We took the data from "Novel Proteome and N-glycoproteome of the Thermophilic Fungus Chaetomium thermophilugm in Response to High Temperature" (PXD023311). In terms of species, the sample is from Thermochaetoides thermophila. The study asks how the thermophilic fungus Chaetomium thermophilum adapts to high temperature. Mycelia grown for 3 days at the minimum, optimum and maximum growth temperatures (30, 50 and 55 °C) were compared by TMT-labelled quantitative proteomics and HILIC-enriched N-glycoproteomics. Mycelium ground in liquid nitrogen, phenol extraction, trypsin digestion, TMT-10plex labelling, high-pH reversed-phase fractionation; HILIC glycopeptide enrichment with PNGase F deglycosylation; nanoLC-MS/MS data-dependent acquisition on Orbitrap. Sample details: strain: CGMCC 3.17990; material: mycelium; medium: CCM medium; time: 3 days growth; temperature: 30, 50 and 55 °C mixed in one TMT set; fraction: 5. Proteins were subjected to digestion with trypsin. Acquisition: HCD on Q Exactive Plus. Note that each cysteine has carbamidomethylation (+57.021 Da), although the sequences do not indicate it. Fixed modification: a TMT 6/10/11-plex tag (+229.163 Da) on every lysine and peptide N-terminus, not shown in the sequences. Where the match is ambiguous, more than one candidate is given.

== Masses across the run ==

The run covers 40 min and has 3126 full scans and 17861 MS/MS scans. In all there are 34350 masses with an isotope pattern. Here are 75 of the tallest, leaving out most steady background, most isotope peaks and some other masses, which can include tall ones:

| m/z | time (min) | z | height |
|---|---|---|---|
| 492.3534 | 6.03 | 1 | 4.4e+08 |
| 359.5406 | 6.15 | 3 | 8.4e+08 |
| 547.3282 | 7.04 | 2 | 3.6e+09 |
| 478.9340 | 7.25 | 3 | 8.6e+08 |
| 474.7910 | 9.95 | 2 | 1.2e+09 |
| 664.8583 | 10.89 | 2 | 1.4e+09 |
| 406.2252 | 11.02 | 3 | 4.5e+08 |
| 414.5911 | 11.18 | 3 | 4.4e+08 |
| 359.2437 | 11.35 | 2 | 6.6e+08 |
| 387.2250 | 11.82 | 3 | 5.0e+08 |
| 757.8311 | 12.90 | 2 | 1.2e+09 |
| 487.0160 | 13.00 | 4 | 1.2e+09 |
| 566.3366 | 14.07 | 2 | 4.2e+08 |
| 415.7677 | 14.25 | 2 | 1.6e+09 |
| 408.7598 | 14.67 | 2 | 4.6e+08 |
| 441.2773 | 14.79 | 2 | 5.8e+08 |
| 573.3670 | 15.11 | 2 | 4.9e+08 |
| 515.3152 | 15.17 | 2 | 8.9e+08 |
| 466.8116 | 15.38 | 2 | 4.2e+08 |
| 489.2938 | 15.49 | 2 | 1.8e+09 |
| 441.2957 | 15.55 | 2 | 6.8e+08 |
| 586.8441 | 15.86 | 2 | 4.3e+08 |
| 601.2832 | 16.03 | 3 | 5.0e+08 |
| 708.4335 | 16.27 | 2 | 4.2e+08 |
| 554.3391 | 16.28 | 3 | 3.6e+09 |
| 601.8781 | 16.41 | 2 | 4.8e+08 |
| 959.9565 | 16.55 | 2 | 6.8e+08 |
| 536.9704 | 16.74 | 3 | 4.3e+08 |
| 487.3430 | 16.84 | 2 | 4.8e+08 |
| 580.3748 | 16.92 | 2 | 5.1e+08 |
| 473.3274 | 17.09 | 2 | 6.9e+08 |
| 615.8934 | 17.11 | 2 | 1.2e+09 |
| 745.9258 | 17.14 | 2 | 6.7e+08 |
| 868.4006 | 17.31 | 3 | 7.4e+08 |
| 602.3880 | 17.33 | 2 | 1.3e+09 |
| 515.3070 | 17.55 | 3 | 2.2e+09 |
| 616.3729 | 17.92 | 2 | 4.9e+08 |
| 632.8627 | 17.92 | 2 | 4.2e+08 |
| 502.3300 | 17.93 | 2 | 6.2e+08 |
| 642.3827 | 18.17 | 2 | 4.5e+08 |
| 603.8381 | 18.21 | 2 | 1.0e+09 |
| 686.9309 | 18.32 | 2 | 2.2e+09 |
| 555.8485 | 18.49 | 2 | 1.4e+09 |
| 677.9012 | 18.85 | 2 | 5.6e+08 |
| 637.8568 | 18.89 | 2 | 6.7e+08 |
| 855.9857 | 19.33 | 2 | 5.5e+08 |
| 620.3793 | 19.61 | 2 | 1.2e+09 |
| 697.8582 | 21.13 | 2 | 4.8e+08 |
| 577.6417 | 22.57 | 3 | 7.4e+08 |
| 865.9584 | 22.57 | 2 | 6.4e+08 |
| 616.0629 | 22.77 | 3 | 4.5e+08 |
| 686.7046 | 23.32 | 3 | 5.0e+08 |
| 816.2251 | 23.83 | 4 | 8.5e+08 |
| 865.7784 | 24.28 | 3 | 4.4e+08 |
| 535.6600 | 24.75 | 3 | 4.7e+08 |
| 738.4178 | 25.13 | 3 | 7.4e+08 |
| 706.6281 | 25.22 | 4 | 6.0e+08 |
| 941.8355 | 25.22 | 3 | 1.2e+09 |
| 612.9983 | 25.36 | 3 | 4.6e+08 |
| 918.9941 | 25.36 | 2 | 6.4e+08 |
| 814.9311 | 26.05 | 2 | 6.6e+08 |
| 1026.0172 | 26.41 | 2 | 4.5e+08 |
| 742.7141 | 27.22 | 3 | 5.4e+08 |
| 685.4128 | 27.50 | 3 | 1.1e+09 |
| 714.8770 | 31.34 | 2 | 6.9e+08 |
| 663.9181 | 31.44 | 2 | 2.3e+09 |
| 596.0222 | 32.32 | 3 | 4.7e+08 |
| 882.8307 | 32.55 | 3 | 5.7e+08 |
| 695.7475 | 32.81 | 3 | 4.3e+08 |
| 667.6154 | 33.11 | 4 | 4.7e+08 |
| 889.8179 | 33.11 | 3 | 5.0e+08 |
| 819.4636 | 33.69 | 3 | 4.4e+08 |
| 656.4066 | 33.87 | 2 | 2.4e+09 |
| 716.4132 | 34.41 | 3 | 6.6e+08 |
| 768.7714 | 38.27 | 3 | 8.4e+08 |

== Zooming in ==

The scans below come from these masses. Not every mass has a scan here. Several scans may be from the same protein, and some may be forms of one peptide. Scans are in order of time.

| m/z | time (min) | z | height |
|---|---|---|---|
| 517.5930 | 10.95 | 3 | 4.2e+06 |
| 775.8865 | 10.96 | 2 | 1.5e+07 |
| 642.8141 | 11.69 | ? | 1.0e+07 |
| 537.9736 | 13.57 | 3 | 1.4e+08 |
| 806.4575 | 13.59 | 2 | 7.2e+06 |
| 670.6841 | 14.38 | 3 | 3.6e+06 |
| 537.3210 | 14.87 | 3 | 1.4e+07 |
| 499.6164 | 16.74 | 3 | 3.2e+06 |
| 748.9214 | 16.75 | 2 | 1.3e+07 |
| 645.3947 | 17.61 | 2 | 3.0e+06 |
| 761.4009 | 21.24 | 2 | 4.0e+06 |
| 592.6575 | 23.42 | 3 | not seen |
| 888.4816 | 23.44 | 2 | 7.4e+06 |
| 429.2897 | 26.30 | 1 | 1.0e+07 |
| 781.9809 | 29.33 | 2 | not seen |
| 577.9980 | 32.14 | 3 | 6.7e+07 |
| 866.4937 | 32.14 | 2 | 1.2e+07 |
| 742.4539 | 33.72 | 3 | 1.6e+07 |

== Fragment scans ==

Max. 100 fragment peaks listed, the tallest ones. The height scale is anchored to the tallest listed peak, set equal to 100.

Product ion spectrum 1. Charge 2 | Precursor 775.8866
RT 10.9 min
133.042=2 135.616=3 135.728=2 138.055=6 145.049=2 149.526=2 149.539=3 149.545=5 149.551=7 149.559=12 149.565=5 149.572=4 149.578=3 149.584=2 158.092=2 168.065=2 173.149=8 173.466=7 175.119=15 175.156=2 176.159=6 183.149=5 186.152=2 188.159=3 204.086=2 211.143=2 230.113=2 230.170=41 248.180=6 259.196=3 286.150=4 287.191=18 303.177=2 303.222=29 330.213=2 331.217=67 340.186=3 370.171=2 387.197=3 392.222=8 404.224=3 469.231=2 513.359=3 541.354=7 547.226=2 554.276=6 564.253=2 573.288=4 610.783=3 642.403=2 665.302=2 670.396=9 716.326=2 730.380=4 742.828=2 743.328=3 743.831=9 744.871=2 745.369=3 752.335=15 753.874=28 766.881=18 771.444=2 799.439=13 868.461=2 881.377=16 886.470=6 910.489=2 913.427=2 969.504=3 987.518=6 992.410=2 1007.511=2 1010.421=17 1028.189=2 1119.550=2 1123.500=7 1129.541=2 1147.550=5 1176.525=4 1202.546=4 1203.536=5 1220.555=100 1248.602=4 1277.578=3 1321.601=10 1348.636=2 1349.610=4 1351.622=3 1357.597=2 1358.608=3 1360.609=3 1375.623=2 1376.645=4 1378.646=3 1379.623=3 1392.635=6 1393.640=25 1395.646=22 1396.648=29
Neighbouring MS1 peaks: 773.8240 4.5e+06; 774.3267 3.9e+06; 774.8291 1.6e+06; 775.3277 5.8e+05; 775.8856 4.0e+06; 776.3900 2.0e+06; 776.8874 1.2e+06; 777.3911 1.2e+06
Call: TPIEESTCTQR
Conf.: very strong
From: N(6)-L-threonylcarbamoyladenine synthase (CTHT_0067740, G0SGV8, Chaetomium thermophilum)
Peak annotations: 133.042 imm C(cam), 158.092 y1-NH3, 175.119 y1, 183.149 int(PI-CO), 211.143 int(PI), 230.113 int(TQ), 230.170 intact tag, 286.150 y2-NH3, 303.177 y2, 303.222 a1, 331.217 b1, 340.186 int(PIE), 387.197 y3-NH3, 404.224 y3, 469.231 int(PIEE), 513.359 a3, 541.354 b3, 547.226 y4-NH3, 564.253 y4, 610.783 y10^2, 642.403 a4, 665.302 y5, 670.396 b4, 752.335 y6, 766.881 parent-H2O^2, 771.444 a5, 799.439 b5, 868.461 b6-H2O, 881.377 y7, 886.470 b6, 969.504 b7-H2O, 987.518 b7, 992.410 y8-H2O, 1010.421 y8, 1119.550 a8, 1123.500 y9, 1129.541 b8-H2O, 1147.550 b8, 1202.546 y10-H2O, 1203.536 y10-NH3, 1220.555 y10, 1248.602 b9, 1376.645 b10

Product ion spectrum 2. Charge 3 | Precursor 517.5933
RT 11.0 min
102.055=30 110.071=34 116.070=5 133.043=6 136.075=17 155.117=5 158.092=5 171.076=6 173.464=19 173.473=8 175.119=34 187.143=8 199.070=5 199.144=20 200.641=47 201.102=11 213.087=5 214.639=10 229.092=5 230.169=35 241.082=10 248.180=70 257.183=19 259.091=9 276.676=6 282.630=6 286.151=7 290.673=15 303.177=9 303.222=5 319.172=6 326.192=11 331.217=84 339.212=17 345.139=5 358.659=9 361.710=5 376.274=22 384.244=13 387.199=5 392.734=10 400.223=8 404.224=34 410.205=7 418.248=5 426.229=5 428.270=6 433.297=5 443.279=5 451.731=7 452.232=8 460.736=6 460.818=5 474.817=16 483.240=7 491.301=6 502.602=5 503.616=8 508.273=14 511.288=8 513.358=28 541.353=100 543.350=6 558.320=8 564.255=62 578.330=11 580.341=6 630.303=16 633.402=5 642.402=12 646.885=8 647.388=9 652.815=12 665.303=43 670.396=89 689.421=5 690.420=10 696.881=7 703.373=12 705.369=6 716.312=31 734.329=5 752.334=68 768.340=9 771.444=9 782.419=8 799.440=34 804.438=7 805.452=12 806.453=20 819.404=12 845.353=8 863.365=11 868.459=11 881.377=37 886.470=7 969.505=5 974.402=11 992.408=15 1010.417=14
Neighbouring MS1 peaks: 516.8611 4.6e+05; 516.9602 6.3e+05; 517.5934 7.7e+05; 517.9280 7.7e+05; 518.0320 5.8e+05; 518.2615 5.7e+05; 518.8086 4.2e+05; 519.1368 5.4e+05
The same neutral mass as scan 1, at another charge and at about the same time. The peaks in common include that scan's y1, y2, y3, y4, y5, y6, y7 and y8.
Call: TPIEESTCTQR
Conf.: very strong
From: N(6)-L-threonylcarbamoyladenine synthase (CTHT_0067740, G0SGV8, Chaetomium thermophilum)
Peak annotations: 102.055 imm E, 133.043 imm C(cam), 158.092 y1-NH3, 175.119 y1, 230.169 intact tag, 241.082 int(EE-H2O), 259.091 int(EE), 282.630 y4^2, 286.151 y2-NH3, 303.177 y2, 303.222 a1, 331.217 b1, 387.199 y3-NH3, 404.224 y3, 428.270 b2, 513.358 a3, 541.353 b3, 564.255 y4, 642.402 a4, 665.303 y5, 670.396 b4, 734.329 y6-H2O, 752.334 y6, 771.444 a5, 799.440 b5, 863.365 y7-H2O, 868.459 b6-H2O, 881.377 y7, 886.470 b6, 969.505 b7-H2O, 992.408 y8-H2O, 1010.417 y8

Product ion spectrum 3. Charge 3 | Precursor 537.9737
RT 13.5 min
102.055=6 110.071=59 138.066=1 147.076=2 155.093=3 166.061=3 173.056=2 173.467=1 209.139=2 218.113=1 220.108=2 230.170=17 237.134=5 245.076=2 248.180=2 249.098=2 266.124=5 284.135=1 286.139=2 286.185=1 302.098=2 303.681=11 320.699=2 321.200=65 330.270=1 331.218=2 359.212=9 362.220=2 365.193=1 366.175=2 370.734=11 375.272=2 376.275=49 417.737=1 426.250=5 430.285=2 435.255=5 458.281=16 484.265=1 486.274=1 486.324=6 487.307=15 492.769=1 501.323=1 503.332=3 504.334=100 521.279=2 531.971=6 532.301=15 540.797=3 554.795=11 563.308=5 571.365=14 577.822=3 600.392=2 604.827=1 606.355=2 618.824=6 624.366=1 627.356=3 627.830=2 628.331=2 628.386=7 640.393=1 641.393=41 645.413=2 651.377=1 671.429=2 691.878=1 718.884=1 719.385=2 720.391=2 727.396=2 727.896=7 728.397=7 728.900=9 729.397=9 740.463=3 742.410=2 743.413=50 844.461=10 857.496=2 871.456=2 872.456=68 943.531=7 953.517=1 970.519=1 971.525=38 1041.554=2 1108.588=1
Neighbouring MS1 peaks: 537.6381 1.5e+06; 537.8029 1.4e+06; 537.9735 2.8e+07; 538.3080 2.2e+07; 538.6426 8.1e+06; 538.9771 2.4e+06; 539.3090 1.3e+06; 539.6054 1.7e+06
Call: EVLGDEVHQK
Conf.: very strong
From: Alanine--tRNA ligase (ALA1, G0SF58, Chaetomium thermophilum)
Peak annotations: 102.055 imm E, 110.071 imm H, 173.056 int(GD), 209.139 int(VH-CO), 230.170 intact tag, 237.134 int(VH), 245.076 int(DE), 266.124 int(HQ), 286.139 int(LGD), 302.098 int(GDE), 321.200 y3^2, 331.218 a1, 359.212 b1, 362.220 y4-NH3^2, 365.193 int(VHQ), 366.175 int(EVH), 370.734 y4^2, 376.275 y1, 426.250 y5-H2O^2, 430.285 a2, 435.255 y5^2, 458.281 b2, 486.324 y2-H2O, 487.307 y2-NH3, 492.769 y6^2, 504.334 y2, 521.279 y7^2, 531.971 parent-H2O^3, 532.301 parent-NH3^3, 554.795 b8^2, 571.365 b3, 577.822 y8^2, 600.392 a4, 618.824 b9^2, 624.366 y3-NH3, 627.356 y9^2, 628.386 b4, 641.393 y3, 740.463 y4, 743.413 b5, 844.461 a6, 872.456 b6, 943.531 a7, 953.517 b7-H2O, 971.525 b7, 1041.554 y7, 1108.588 b8

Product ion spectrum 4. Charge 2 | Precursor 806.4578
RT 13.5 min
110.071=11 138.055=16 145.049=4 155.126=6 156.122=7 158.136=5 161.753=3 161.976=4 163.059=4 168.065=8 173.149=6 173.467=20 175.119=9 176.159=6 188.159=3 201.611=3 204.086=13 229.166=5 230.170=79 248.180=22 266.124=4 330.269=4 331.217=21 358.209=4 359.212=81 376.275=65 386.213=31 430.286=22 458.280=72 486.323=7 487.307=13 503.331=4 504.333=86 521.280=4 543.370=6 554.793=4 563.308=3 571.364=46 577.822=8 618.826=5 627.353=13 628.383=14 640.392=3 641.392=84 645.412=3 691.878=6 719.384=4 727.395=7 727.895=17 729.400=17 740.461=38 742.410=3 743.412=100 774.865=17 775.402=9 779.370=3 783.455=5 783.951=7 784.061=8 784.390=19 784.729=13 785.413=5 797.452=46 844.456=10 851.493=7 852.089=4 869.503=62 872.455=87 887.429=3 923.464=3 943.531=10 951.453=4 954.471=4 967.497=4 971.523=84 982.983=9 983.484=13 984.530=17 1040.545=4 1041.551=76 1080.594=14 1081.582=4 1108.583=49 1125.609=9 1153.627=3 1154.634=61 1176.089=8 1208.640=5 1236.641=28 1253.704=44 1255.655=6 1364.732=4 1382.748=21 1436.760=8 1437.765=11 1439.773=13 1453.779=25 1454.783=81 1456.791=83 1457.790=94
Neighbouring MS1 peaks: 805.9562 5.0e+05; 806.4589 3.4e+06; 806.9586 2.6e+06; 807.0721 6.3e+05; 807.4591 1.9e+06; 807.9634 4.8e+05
The same neutral mass as scan 3, at another charge and at about the same time. Recurring here: that scan's y1, y2, y3, y4, y7, y7^2, y8^2 and y9^2.
Call: EVLGDEVHQK
Conf.: very strong
From: Alanine--tRNA ligase (ALA1, G0SF58, Chaetomium thermophilum)
Peak annotations: 110.071 imm H, 230.170 intact tag, 266.124 int(HQ), 331.217 a1, 359.212 b1, 376.275 y1, 430.286 a2, 458.280 b2, 486.323 y2-H2O, 487.307 y2-NH3, 504.333 y2, 521.280 y7^2, 543.370 a3, 554.793 b8^2, 571.364 b3, 577.822 y8^2, 618.826 b9^2, 627.353 y9^2, 628.383 b4, 641.392 y3, 740.461 y4, 743.412 b5, 797.452 parent-H2O^2, 844.456 a6, 851.493 y5-H2O, 869.503 y5, 872.455 b6, 943.531 a7, 967.497 y6-NH3, 971.523 b7, 984.530 y6, 1041.551 y7, 1080.594 a8, 1108.583 b8, 1154.634 y8, 1208.640 a9, 1236.641 b9, 1253.704 y9

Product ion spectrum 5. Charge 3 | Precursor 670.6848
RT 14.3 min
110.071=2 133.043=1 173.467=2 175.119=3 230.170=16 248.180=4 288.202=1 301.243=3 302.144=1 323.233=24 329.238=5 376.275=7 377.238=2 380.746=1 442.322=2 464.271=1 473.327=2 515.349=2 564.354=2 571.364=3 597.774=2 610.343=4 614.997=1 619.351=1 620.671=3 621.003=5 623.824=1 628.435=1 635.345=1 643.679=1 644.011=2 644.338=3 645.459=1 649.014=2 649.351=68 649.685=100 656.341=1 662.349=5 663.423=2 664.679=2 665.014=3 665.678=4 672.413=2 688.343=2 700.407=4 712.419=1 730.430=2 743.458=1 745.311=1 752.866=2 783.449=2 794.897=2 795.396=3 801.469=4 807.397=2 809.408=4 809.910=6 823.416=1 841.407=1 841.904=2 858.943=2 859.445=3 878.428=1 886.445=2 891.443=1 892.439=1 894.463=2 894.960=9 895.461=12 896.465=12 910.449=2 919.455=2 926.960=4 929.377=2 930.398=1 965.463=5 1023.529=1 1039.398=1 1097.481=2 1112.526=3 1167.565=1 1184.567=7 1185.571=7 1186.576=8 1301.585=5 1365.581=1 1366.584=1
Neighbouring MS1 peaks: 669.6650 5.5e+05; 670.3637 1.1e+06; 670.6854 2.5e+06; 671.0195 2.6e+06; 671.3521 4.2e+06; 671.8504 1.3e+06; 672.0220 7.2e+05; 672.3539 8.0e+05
Call: VIEEM[Oxidation]CNEDIRK
Conf.: strong
From: Alanine--tRNA ligase (ALA1, G0SF58, Chaetomium thermophilum)
Peak annotations: 133.043 imm C(cam), 230.170 intact tag, 301.243 a1, 323.233 y3^2, 329.238 b1, 376.275 y1, 380.746 y4^2, 442.322 b2, 515.349 y2-NH3, 571.364 b3, 628.435 y3-NH3, 645.459 y3, 649.351 parent-CH4SO^3, 649.685 parent-CH4SO^3 M+1, 664.679 parent-H2O^3, 665.014 parent-NH3^3, 672.413 a4, 700.407 b4, 743.458 y4-NH3, 809.408 y11-CH4SO^2, 809.910 y11-CH4SO^2 M+1, 841.407 y11^2, 841.904 y11^2 M+1, 1301.585 b9-CH4SO, 1365.581 b9, 1366.584 b9 M+1

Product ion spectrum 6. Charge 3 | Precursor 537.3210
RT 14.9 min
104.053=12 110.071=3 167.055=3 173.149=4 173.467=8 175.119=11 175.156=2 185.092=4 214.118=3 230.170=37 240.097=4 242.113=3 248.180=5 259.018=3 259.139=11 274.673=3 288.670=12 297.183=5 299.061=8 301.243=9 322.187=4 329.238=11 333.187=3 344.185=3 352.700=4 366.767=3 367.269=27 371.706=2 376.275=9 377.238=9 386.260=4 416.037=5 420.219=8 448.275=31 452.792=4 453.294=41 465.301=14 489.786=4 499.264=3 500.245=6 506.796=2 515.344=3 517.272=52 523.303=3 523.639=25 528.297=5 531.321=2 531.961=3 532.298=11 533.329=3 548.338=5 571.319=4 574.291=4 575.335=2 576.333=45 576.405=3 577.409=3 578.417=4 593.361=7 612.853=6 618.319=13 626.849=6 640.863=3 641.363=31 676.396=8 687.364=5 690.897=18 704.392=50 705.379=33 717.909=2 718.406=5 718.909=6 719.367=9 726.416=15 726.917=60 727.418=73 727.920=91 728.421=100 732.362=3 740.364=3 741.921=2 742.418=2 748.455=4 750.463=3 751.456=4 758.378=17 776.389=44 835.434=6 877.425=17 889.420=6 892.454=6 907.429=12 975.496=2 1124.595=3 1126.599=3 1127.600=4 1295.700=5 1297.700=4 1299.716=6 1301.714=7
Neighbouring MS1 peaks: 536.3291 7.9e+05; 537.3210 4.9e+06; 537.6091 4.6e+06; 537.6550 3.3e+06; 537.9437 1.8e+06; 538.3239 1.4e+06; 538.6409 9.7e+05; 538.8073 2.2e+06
Call: VGFGDGDKK
Conf.: very strong
From: Endo-1,5-alpha-L-arabinanase A (CTHT_0020850, G0S3F7, Chaetomium thermophilum)
Peak annotations: 230.170 intact tag, 301.243 a1, 329.238 b1, 367.269 y2^2, 376.275 y1, 386.260 b2, 453.294 y4^2, 531.321 parent-H2O^3, 533.329 b3, 612.853 y7^2, 641.363 y8^2, 687.364 b5-H2O, 705.379 b5, 877.425 b7
Looks chimeric with: FAQQMGTTPSSAR (3+, m/z 537.61): 175.119 y1, 333.187 y3, 420.219 y4, 448.275 b2, 517.272 y5, 576.333 b3, 618.319 y6, 704.392 b4, 719.367 y7, 776.389 y8, 835.434 b5, 892.454 b6, 907.429 y9

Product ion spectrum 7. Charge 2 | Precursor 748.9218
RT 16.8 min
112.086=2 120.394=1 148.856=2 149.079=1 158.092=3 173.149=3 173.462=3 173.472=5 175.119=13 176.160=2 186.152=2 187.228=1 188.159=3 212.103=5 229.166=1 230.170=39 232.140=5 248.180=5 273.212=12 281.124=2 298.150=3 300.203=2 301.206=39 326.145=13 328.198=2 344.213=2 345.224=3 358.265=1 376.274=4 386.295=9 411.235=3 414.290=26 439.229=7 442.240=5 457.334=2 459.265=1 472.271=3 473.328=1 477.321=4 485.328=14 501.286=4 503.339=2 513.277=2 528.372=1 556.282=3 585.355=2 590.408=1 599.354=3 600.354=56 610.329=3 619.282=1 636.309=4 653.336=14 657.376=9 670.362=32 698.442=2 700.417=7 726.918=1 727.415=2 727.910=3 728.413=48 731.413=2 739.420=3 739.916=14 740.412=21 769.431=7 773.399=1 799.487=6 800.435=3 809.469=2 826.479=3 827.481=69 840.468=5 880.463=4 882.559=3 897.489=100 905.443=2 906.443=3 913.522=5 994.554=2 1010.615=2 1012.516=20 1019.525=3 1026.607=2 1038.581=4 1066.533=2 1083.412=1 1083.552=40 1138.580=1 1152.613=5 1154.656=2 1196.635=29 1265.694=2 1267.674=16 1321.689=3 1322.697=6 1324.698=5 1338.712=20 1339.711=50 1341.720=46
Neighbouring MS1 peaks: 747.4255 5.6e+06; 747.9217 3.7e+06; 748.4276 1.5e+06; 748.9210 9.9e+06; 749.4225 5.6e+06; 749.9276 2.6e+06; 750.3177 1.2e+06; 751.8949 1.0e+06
Call: AIADGAVPNNIGR
Conf.: very strong
From: Alanine--tRNA ligase (ALA1, G0SF58, Chaetomium thermophilum)
Peak annotations: 112.086 imm R-NH3, 158.092 y1-NH3, 175.119 y1, 212.103 int(PN), 230.170 intact tag, 232.140 y2, 273.212 a1, 301.206 b1, 326.145 int(PNN), 328.198 y3-NH3, 345.224 y3, 386.295 a2, 414.290 b2, 439.229 int(PNNI), 442.240 y4-NH3, 457.334 a3, 459.265 y4, 485.328 b3, 556.282 y5-NH3, 600.354 b4, 653.336 y6-NH3, 657.376 b5, 670.362 y6, 700.417 a6, 728.413 b6, 739.916 parent-H2O^2, 740.412 parent-NH3^2, 769.431 y7, 799.487 a7, 809.469 b7-H2O, 827.481 b7, 840.468 y8, 880.463 y9-NH3, 897.489 y9, 1012.516 y10, 1038.581 b9, 1066.533 y11-NH3, 1083.552 y11, 1152.613 b10, 1196.635 y12, 1265.694 b11

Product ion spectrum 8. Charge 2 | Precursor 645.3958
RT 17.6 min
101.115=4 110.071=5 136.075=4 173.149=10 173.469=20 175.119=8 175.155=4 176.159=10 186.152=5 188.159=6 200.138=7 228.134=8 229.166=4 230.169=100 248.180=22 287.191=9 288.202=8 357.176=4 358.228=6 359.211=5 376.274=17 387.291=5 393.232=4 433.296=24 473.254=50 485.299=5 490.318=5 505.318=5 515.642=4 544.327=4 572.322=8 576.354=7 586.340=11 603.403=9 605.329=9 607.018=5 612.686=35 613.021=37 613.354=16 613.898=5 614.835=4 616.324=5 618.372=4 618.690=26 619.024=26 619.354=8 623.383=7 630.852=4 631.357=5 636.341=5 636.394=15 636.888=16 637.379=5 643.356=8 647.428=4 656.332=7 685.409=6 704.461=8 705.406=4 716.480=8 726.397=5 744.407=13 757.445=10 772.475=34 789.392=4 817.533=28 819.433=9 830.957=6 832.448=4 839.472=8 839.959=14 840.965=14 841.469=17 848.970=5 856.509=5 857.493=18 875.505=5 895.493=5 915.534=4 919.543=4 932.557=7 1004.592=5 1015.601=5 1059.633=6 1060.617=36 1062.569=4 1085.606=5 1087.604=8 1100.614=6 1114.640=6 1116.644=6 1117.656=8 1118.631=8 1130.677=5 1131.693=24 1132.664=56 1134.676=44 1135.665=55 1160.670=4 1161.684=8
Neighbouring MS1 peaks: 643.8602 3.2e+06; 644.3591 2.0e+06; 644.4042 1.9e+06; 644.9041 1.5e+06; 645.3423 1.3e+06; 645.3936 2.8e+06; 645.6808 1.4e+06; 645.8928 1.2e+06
Call: ENLTIGGK
Conf.: strong
From: Uncharacterized protein (CTHT_0018400, G0S2T3, Chaetomium thermophilum)
Peak annotations: 230.169 intact tag, 359.211 b1, 376.274 y1, 433.296 y2, 473.254 b2, 490.318 y3, 586.340 b3, 603.403 y4, 636.394 parent-H2O^2, 636.888 parent-NH3^2, 817.533 y6, 839.472 b6-H2O, 857.493 b6

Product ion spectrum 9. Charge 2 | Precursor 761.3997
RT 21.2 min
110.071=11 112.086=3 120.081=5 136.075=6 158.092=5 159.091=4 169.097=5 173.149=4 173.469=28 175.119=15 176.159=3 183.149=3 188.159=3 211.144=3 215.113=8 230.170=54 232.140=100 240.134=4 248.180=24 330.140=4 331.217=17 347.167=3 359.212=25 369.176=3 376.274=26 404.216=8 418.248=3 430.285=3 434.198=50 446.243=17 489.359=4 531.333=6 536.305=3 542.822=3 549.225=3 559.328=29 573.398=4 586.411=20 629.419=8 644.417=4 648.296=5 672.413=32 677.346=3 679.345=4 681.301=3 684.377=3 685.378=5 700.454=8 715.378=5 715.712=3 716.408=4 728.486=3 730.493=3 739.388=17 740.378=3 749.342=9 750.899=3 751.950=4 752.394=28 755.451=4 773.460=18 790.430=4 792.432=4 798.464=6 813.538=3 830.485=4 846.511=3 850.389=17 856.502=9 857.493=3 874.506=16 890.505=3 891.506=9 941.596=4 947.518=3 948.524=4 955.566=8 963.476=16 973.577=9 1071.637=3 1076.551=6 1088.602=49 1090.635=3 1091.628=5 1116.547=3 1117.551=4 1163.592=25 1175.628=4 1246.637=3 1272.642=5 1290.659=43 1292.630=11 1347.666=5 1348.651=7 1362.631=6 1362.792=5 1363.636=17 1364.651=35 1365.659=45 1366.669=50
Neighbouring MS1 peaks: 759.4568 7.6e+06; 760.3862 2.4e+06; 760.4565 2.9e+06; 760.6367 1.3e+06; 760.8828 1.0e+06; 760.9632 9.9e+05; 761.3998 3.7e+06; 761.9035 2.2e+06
Call: ESLLTTVDSDGR
Conf.: very strong
From: DNA replication licensing factor MCM7 (MCM7, G0SCH4, Chaetomium thermophilum)
Peak annotations: 112.086 imm R-NH3, 158.092 y1-NH3, 175.119 y1, 215.113 y2-NH3, 230.170 intact tag, 232.140 y2, 330.140 y3-NH3, 331.217 a1, 347.167 y3, 359.212 b1, 418.248 a2, 434.198 y4, 446.243 b2, 531.333 a3, 549.225 y5, 559.328 b3, 644.417 a4, 648.296 y6, 672.413 b4, 749.342 y7, 752.394 parent-H2O^2, 755.451 b5-H2O, 773.460 b5, 846.511 a6, 850.389 y8, 856.502 b6-H2O, 874.506 b6, 955.566 b7-H2O, 963.476 y9, 973.577 b7, 1076.551 y10, 1088.602 b8, 1163.592 y11, 1175.628 b9, 1272.642 b10-H2O, 1290.659 b10

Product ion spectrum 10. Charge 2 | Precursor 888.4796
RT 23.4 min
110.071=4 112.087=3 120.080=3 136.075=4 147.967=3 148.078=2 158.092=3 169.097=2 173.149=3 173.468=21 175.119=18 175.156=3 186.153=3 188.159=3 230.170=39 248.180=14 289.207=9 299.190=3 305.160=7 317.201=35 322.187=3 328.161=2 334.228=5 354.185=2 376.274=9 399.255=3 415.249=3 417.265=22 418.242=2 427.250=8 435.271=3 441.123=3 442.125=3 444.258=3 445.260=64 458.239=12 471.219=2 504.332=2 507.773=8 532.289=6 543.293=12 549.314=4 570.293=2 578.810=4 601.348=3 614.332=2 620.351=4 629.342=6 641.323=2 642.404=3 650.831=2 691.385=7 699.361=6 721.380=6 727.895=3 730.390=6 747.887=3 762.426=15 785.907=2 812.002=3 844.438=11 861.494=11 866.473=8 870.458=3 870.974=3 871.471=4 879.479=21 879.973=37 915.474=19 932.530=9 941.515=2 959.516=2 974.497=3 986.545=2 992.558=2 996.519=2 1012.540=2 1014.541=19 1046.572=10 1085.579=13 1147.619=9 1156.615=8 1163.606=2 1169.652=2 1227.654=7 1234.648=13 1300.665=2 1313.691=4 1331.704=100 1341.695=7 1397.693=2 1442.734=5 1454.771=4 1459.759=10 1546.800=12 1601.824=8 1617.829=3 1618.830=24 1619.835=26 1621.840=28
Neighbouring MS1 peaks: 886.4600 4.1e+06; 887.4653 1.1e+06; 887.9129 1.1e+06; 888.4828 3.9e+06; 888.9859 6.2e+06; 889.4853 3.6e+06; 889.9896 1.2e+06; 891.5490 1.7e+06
Call: SQPSTNAVAAANLFR
Conf.: very strong
From: Spermatogenesis-associated protein 20-like TRX domain-containing protein (CTHT_0010970, G0S0R5, Chaetomium thermophilum)
Peak annotations: 112.087 imm R-NH3, 120.080 imm F, 158.092 y1-NH3, 175.119 y1, 230.170 intact tag, 289.207 a1, 305.160 y2-NH3, 317.201 b1, 322.187 y2, 328.161 int(AAAN), 417.265 a2, 418.242 y3-NH3, 427.250 b2-H2O, 435.271 y3, 445.260 b2, 471.219 int(PSTNA), 532.289 y4-NH3, 549.314 y4, 601.348 a4, 620.351 y5, 629.342 b4, 691.385 y6, 721.380 y14-H2O^2, 730.390 b5, 762.426 y7, 844.438 b6, 861.494 y8, 879.479 parent-H2O^2, 879.973 parent-NH3^2, 915.474 b7, 932.530 y9, 986.545 a8, 1014.541 b8, 1046.572 y10, 1085.579 b9, 1147.619 y11, 1156.615 b10, 1227.654 b11, 1234.648 y12, 1313.691 y13-H2O, 1331.704 y13, 1341.695 b12, 1442.734 y14-NH3, 1454.771 b13, 1459.759 y14

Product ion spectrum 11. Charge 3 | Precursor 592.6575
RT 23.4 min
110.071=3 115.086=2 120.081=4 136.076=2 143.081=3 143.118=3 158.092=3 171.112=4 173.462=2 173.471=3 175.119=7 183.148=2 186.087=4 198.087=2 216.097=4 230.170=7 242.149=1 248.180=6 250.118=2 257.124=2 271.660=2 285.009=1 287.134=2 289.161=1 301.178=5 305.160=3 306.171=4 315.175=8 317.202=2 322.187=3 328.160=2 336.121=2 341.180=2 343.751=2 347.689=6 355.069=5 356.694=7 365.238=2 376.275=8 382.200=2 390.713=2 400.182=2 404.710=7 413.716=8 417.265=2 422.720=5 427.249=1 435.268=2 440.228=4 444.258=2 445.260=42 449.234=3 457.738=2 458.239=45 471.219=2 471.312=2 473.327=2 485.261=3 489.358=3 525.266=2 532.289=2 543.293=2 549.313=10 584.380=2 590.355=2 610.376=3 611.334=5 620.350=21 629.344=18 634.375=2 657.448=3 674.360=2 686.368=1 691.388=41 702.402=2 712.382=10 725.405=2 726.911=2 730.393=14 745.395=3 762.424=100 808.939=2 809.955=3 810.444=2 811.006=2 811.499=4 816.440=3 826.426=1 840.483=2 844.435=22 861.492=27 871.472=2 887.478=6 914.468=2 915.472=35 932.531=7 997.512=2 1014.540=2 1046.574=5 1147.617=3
Same neutral mass as scan 10, at another charge and at about the same time. The peaks in common include scan 10's y4, y5, y6, y7, y8, y9, y10 and y11.
Call: SQPSTNAVAAANLFR
Conf.: very strong
From: Spermatogenesis-associated protein 20-like TRX domain-containing protein (CTHT_0010970, G0S0R5, Chaetomium thermophilum)
Peak annotations: 115.086 int(AA-CO), 120.081 imm F, 143.081 int(AA), 143.118 int(AV-CO), 158.092 y1-NH3, 171.112 int(AV), 175.119 y1, 186.087 int(NA), 198.087 int(TN-H2O), 216.097 int(TN), 230.170 intact tag, 242.149 int(AVA), 257.124 int(AAN), 287.134 int(TNA), 305.160 y2-NH3, 317.202 b1, 322.187 y2, 328.160 int(AAAN), 400.182 int(PSTN), 417.265 a2, 427.249 b2-H2O, 435.268 y3, 445.260 b2, 471.219 int(PSTNA), 532.289 y4-NH3, 549.313 y4, 611.334 b4-H2O, 620.350 y5, 629.344 b4, 674.360 y6-NH3, 691.388 y6, 702.402 a5, 712.382 b5-H2O, 730.393 b5, 745.395 y7-NH3, 762.424 y7, 816.440 a6, 826.426 b6-H2O, 844.435 b6, 861.492 y8, 887.478 a7, 915.472 b7, 932.531 y9, 997.512 b8-NH3, 1014.540 b8, 1046.574 y10, 1147.617 y11

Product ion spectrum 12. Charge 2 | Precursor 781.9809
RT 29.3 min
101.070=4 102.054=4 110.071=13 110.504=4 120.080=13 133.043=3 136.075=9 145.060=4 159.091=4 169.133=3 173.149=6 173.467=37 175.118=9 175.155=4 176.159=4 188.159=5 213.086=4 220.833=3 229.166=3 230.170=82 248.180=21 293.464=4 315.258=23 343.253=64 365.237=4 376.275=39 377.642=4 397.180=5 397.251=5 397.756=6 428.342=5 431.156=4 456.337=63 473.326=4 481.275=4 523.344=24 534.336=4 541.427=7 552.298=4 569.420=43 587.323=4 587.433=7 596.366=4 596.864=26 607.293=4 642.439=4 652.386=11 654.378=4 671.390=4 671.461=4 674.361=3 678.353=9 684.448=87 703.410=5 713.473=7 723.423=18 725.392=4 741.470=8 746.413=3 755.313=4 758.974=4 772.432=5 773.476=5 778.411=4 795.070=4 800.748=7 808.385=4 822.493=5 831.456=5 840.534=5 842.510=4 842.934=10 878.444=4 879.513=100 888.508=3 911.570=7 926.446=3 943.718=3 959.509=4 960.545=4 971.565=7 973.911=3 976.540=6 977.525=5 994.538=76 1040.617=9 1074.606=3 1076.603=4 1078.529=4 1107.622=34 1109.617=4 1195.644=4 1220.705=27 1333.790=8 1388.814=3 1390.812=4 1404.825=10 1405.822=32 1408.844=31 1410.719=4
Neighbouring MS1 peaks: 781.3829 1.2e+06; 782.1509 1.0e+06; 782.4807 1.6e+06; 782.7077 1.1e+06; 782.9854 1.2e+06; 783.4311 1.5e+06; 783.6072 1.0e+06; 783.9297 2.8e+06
Call: IIIDGVAEFK
Conf.: very strong
From: Alanine--tRNA ligase (ALA1, G0SF58, Chaetomium thermophilum)
Peak annotations: 102.054 imm E, 120.080 imm F, 230.170 intact tag, 315.258 a1, 343.253 b1, 376.275 y1, 428.342 a2, 456.337 b2, 523.344 y2, 541.427 a3, 569.420 b3, 652.386 y3, 684.448 b4, 713.473 a5, 723.423 y4, 741.470 b5, 822.493 y5, 840.534 b6, 879.513 y6, 911.570 b7, 994.538 y7, 1040.617 b8, 1107.622 y8, 1220.705 y9

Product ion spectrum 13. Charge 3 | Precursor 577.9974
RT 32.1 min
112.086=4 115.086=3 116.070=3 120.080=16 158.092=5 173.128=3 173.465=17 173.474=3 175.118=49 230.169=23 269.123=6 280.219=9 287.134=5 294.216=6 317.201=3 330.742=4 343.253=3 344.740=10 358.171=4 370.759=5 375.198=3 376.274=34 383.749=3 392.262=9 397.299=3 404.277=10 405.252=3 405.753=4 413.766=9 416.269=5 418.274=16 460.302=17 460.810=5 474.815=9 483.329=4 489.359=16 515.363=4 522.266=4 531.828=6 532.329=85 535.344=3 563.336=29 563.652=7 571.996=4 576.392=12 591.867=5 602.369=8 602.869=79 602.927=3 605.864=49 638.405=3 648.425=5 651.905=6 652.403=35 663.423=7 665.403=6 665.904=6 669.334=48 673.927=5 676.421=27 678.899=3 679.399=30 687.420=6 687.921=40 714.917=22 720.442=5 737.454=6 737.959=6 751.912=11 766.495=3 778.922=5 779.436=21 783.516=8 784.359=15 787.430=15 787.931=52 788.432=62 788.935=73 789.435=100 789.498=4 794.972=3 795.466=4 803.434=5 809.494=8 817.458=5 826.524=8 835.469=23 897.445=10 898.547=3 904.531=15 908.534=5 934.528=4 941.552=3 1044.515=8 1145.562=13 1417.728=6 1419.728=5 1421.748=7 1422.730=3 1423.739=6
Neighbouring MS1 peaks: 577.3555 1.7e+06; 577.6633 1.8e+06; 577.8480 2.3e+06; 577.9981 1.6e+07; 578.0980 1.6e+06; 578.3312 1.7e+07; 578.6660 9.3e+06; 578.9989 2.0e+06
Call: KTFLDFFAER
Conf.: very strong
From: Alanine--tRNA ligase (ALA1, G0SF58, Chaetomium thermophilum)
Peak annotations: 112.086 imm R-NH3, 120.080 imm F, 158.092 y1-NH3, 175.118 y1, 230.169 intact tag, 287.134 y2-NH3, 294.216 b1^2, 344.740 b2^2, 358.171 y3-NH3, 375.198 y3, 418.274 b3^2, 474.815 b4^2, 522.266 y4, 532.329 b5^2, 571.996 parent-H2O^3, 605.864 b6^2, 669.334 y5, 679.399 b7^2, 714.917 b8^2, 779.436 b9^2, 784.359 y6, 897.445 y7, 1044.515 y8, 1145.562 y9

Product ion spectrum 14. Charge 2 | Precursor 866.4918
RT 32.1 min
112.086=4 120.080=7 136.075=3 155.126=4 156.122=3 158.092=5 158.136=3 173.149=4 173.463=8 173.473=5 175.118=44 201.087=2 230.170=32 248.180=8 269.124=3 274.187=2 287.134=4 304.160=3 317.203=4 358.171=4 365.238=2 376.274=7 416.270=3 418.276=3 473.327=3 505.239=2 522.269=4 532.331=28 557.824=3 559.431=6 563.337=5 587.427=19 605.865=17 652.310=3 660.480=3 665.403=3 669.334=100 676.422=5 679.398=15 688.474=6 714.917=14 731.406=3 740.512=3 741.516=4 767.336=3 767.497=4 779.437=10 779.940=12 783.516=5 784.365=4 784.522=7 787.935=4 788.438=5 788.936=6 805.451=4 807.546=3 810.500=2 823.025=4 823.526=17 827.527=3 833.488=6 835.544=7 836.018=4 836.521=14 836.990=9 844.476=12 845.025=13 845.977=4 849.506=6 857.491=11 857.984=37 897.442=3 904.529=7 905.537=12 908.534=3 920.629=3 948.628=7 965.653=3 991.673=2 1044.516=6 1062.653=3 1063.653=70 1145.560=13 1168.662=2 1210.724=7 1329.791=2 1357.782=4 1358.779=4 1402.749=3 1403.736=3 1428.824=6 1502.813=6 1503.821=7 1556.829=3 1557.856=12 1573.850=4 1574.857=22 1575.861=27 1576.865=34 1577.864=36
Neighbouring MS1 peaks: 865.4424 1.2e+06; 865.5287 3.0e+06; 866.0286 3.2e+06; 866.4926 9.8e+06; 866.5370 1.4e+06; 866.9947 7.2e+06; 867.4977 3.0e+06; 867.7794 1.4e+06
Same neutral mass as scan 13, in a different charge state and at about the same time. Shared peaks include that scan's b9^2, y1, y4, y5, y6, y7, y8 and y9.
Call: KTFLDFFAER
Conf.: very strong
From: Alanine--tRNA ligase (ALA1, G0SF58, Chaetomium thermophilum)
Peak annotations: 112.086 imm R-NH3, 120.080 imm F, 158.092 y1-NH3, 175.118 y1, 201.087 int(AE), 230.170 intact tag, 287.134 y2-NH3, 304.160 y2, 358.171 y3-NH3, 505.239 y4-NH3, 522.269 y4, 532.331 b5^2, 559.431 a1, 587.427 b1, 605.865 b6^2, 652.310 y5-NH3, 660.480 a2, 669.334 y5, 679.398 b7^2, 688.474 b2, 714.917 b8^2, 767.336 y6-NH3, 779.437 b9^2, 779.940 b9^2 M+1, 784.365 y6, 807.546 a3, 835.544 b3, 857.491 parent-H2O^2, 857.984 parent-NH3^2, 897.442 y7, 920.629 a4, 948.628 b4, 1044.516 y8, 1063.653 b5, 1145.560 y9, 1210.724 b6, 1329.791 a7, 1357.782 b7, 1358.779 b7 M+1, 1428.824 b8, 1557.856 b9

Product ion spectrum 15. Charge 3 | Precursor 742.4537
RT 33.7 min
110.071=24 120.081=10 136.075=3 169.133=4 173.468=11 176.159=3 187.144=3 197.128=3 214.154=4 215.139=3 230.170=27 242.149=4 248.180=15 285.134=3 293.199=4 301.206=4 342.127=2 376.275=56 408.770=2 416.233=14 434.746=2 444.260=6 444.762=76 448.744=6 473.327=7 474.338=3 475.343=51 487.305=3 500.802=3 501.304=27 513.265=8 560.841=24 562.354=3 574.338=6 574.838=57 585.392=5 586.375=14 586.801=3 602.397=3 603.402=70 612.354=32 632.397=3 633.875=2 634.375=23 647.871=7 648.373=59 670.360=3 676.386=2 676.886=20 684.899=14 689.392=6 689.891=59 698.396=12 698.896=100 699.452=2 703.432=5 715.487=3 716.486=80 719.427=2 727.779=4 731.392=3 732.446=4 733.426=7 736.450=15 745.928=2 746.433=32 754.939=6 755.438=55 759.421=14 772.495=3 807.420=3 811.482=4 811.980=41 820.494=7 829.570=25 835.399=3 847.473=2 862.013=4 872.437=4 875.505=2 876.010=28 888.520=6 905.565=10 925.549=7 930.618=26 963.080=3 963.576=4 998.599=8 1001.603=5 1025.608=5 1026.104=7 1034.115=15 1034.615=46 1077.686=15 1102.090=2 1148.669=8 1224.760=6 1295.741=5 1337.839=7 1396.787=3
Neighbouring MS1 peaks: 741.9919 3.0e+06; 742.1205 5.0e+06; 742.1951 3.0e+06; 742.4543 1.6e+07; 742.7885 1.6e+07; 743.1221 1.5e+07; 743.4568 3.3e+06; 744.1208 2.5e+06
Call: ADKDLFFTILQVK
Conf.: very strong
From: Myb-like domain-containing protein (CTHT_0006120, G0RYB7, Chaetomium thermophilum)
Peak annotations: 120.081 imm F, 187.144 int(TI-CO), 197.128 int(TI-H2O), 214.154 int(LQ-CO), 215.139 int(TI), 230.170 intact tag, 242.149 int(LQ), 301.206 b1, 376.275 y1, 416.233 b2, 444.762 b4^2, 475.343 y2, 501.304 b5^2, 574.838 b6^2, 585.392 y3-H2O, 586.375 y3-NH3, 603.402 y3, 648.373 b7^2, 689.891 b8-H2O^2, 698.896 b8^2, 716.486 y4, 736.450 parent-H2O^3, 746.433 b9-H2O^2, 755.438 b9^2, 811.980 b10^2, 829.570 y5, 876.010 b11^2, 888.520 b4, 905.565 y11^2, 925.549 b12^2, 930.618 y6, 963.080 y12^2, 963.576 y12^2 M+1, 1001.603 b5, 1077.686 y7, 1148.669 b6, 1224.760 y8, 1295.741 b7, 1337.839 y9, 1396.787 b8

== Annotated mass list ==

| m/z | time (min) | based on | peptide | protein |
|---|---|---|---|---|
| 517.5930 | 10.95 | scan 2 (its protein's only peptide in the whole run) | TPIEESTCTQR | N(6)-L-threonylcarbamoyladenine synthase (G0SGV8) (rests on one peptide) |
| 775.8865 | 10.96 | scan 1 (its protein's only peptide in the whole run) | TPIEESTCTQR | N(6)-L-threonylcarbamoyladenine synthase (G0SGV8) (rests on one peptide) |
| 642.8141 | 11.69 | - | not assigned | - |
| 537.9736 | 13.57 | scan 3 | EVLGDEVHQK | ALA1 |
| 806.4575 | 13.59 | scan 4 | EVLGDEVHQK | ALA1 |
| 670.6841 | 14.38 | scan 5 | VIEEM[Oxidation]CNEDIRK | ALA1 |
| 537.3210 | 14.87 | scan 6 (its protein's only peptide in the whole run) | VGFGDGDKK | Endo-1,5-alpha-L-arabinanase A (G0S3F7) (rests on one peptide) |
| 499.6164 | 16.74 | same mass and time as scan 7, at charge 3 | AIADGAVPNNIGR | ALA1 |
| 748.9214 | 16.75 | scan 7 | AIADGAVPNNIGR | ALA1 |
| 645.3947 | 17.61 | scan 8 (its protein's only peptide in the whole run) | ENLTIGGK | Uncharacterized protein (G0S2T3) (rests on one peptide) |
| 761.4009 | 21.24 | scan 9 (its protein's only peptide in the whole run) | ESLLTTVDSDGR | MCM7 (rests on one peptide) |
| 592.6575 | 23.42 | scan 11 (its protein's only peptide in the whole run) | SQPSTNAVAAANLFR | Spermatogenesis-associated protein 20-like TRX domain-containing protein (G0S0R5) (rests on one peptide) |
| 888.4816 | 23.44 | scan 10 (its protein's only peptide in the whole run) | SQPSTNAVAAANLFR | Spermatogenesis-associated protein 20-like TRX domain-containing protein (G0S0R5) (rests on one peptide) |
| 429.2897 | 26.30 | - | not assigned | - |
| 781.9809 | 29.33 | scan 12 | IIIDGVAEFK | ALA1 |
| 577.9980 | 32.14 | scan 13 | KTFLDFFAER | ALA1 |
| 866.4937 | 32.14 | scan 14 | KTFLDFFAER | ALA1 |
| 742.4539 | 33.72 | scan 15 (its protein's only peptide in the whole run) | ADKDLFFTILQVK | Myb-like domain-containing protein (G0RYB7) (rests on one peptide) |

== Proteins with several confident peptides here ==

- Scans 3, 4, 5, 7, 12, 13 and 14: 5 peptides of Alanine--tRNA ligase (ALA1, G0SF58, Chaetomium thermophilum). These scans cover residues 159-168, 455-467, 692-701, 757-766 and 792-803 of its 1105 residues.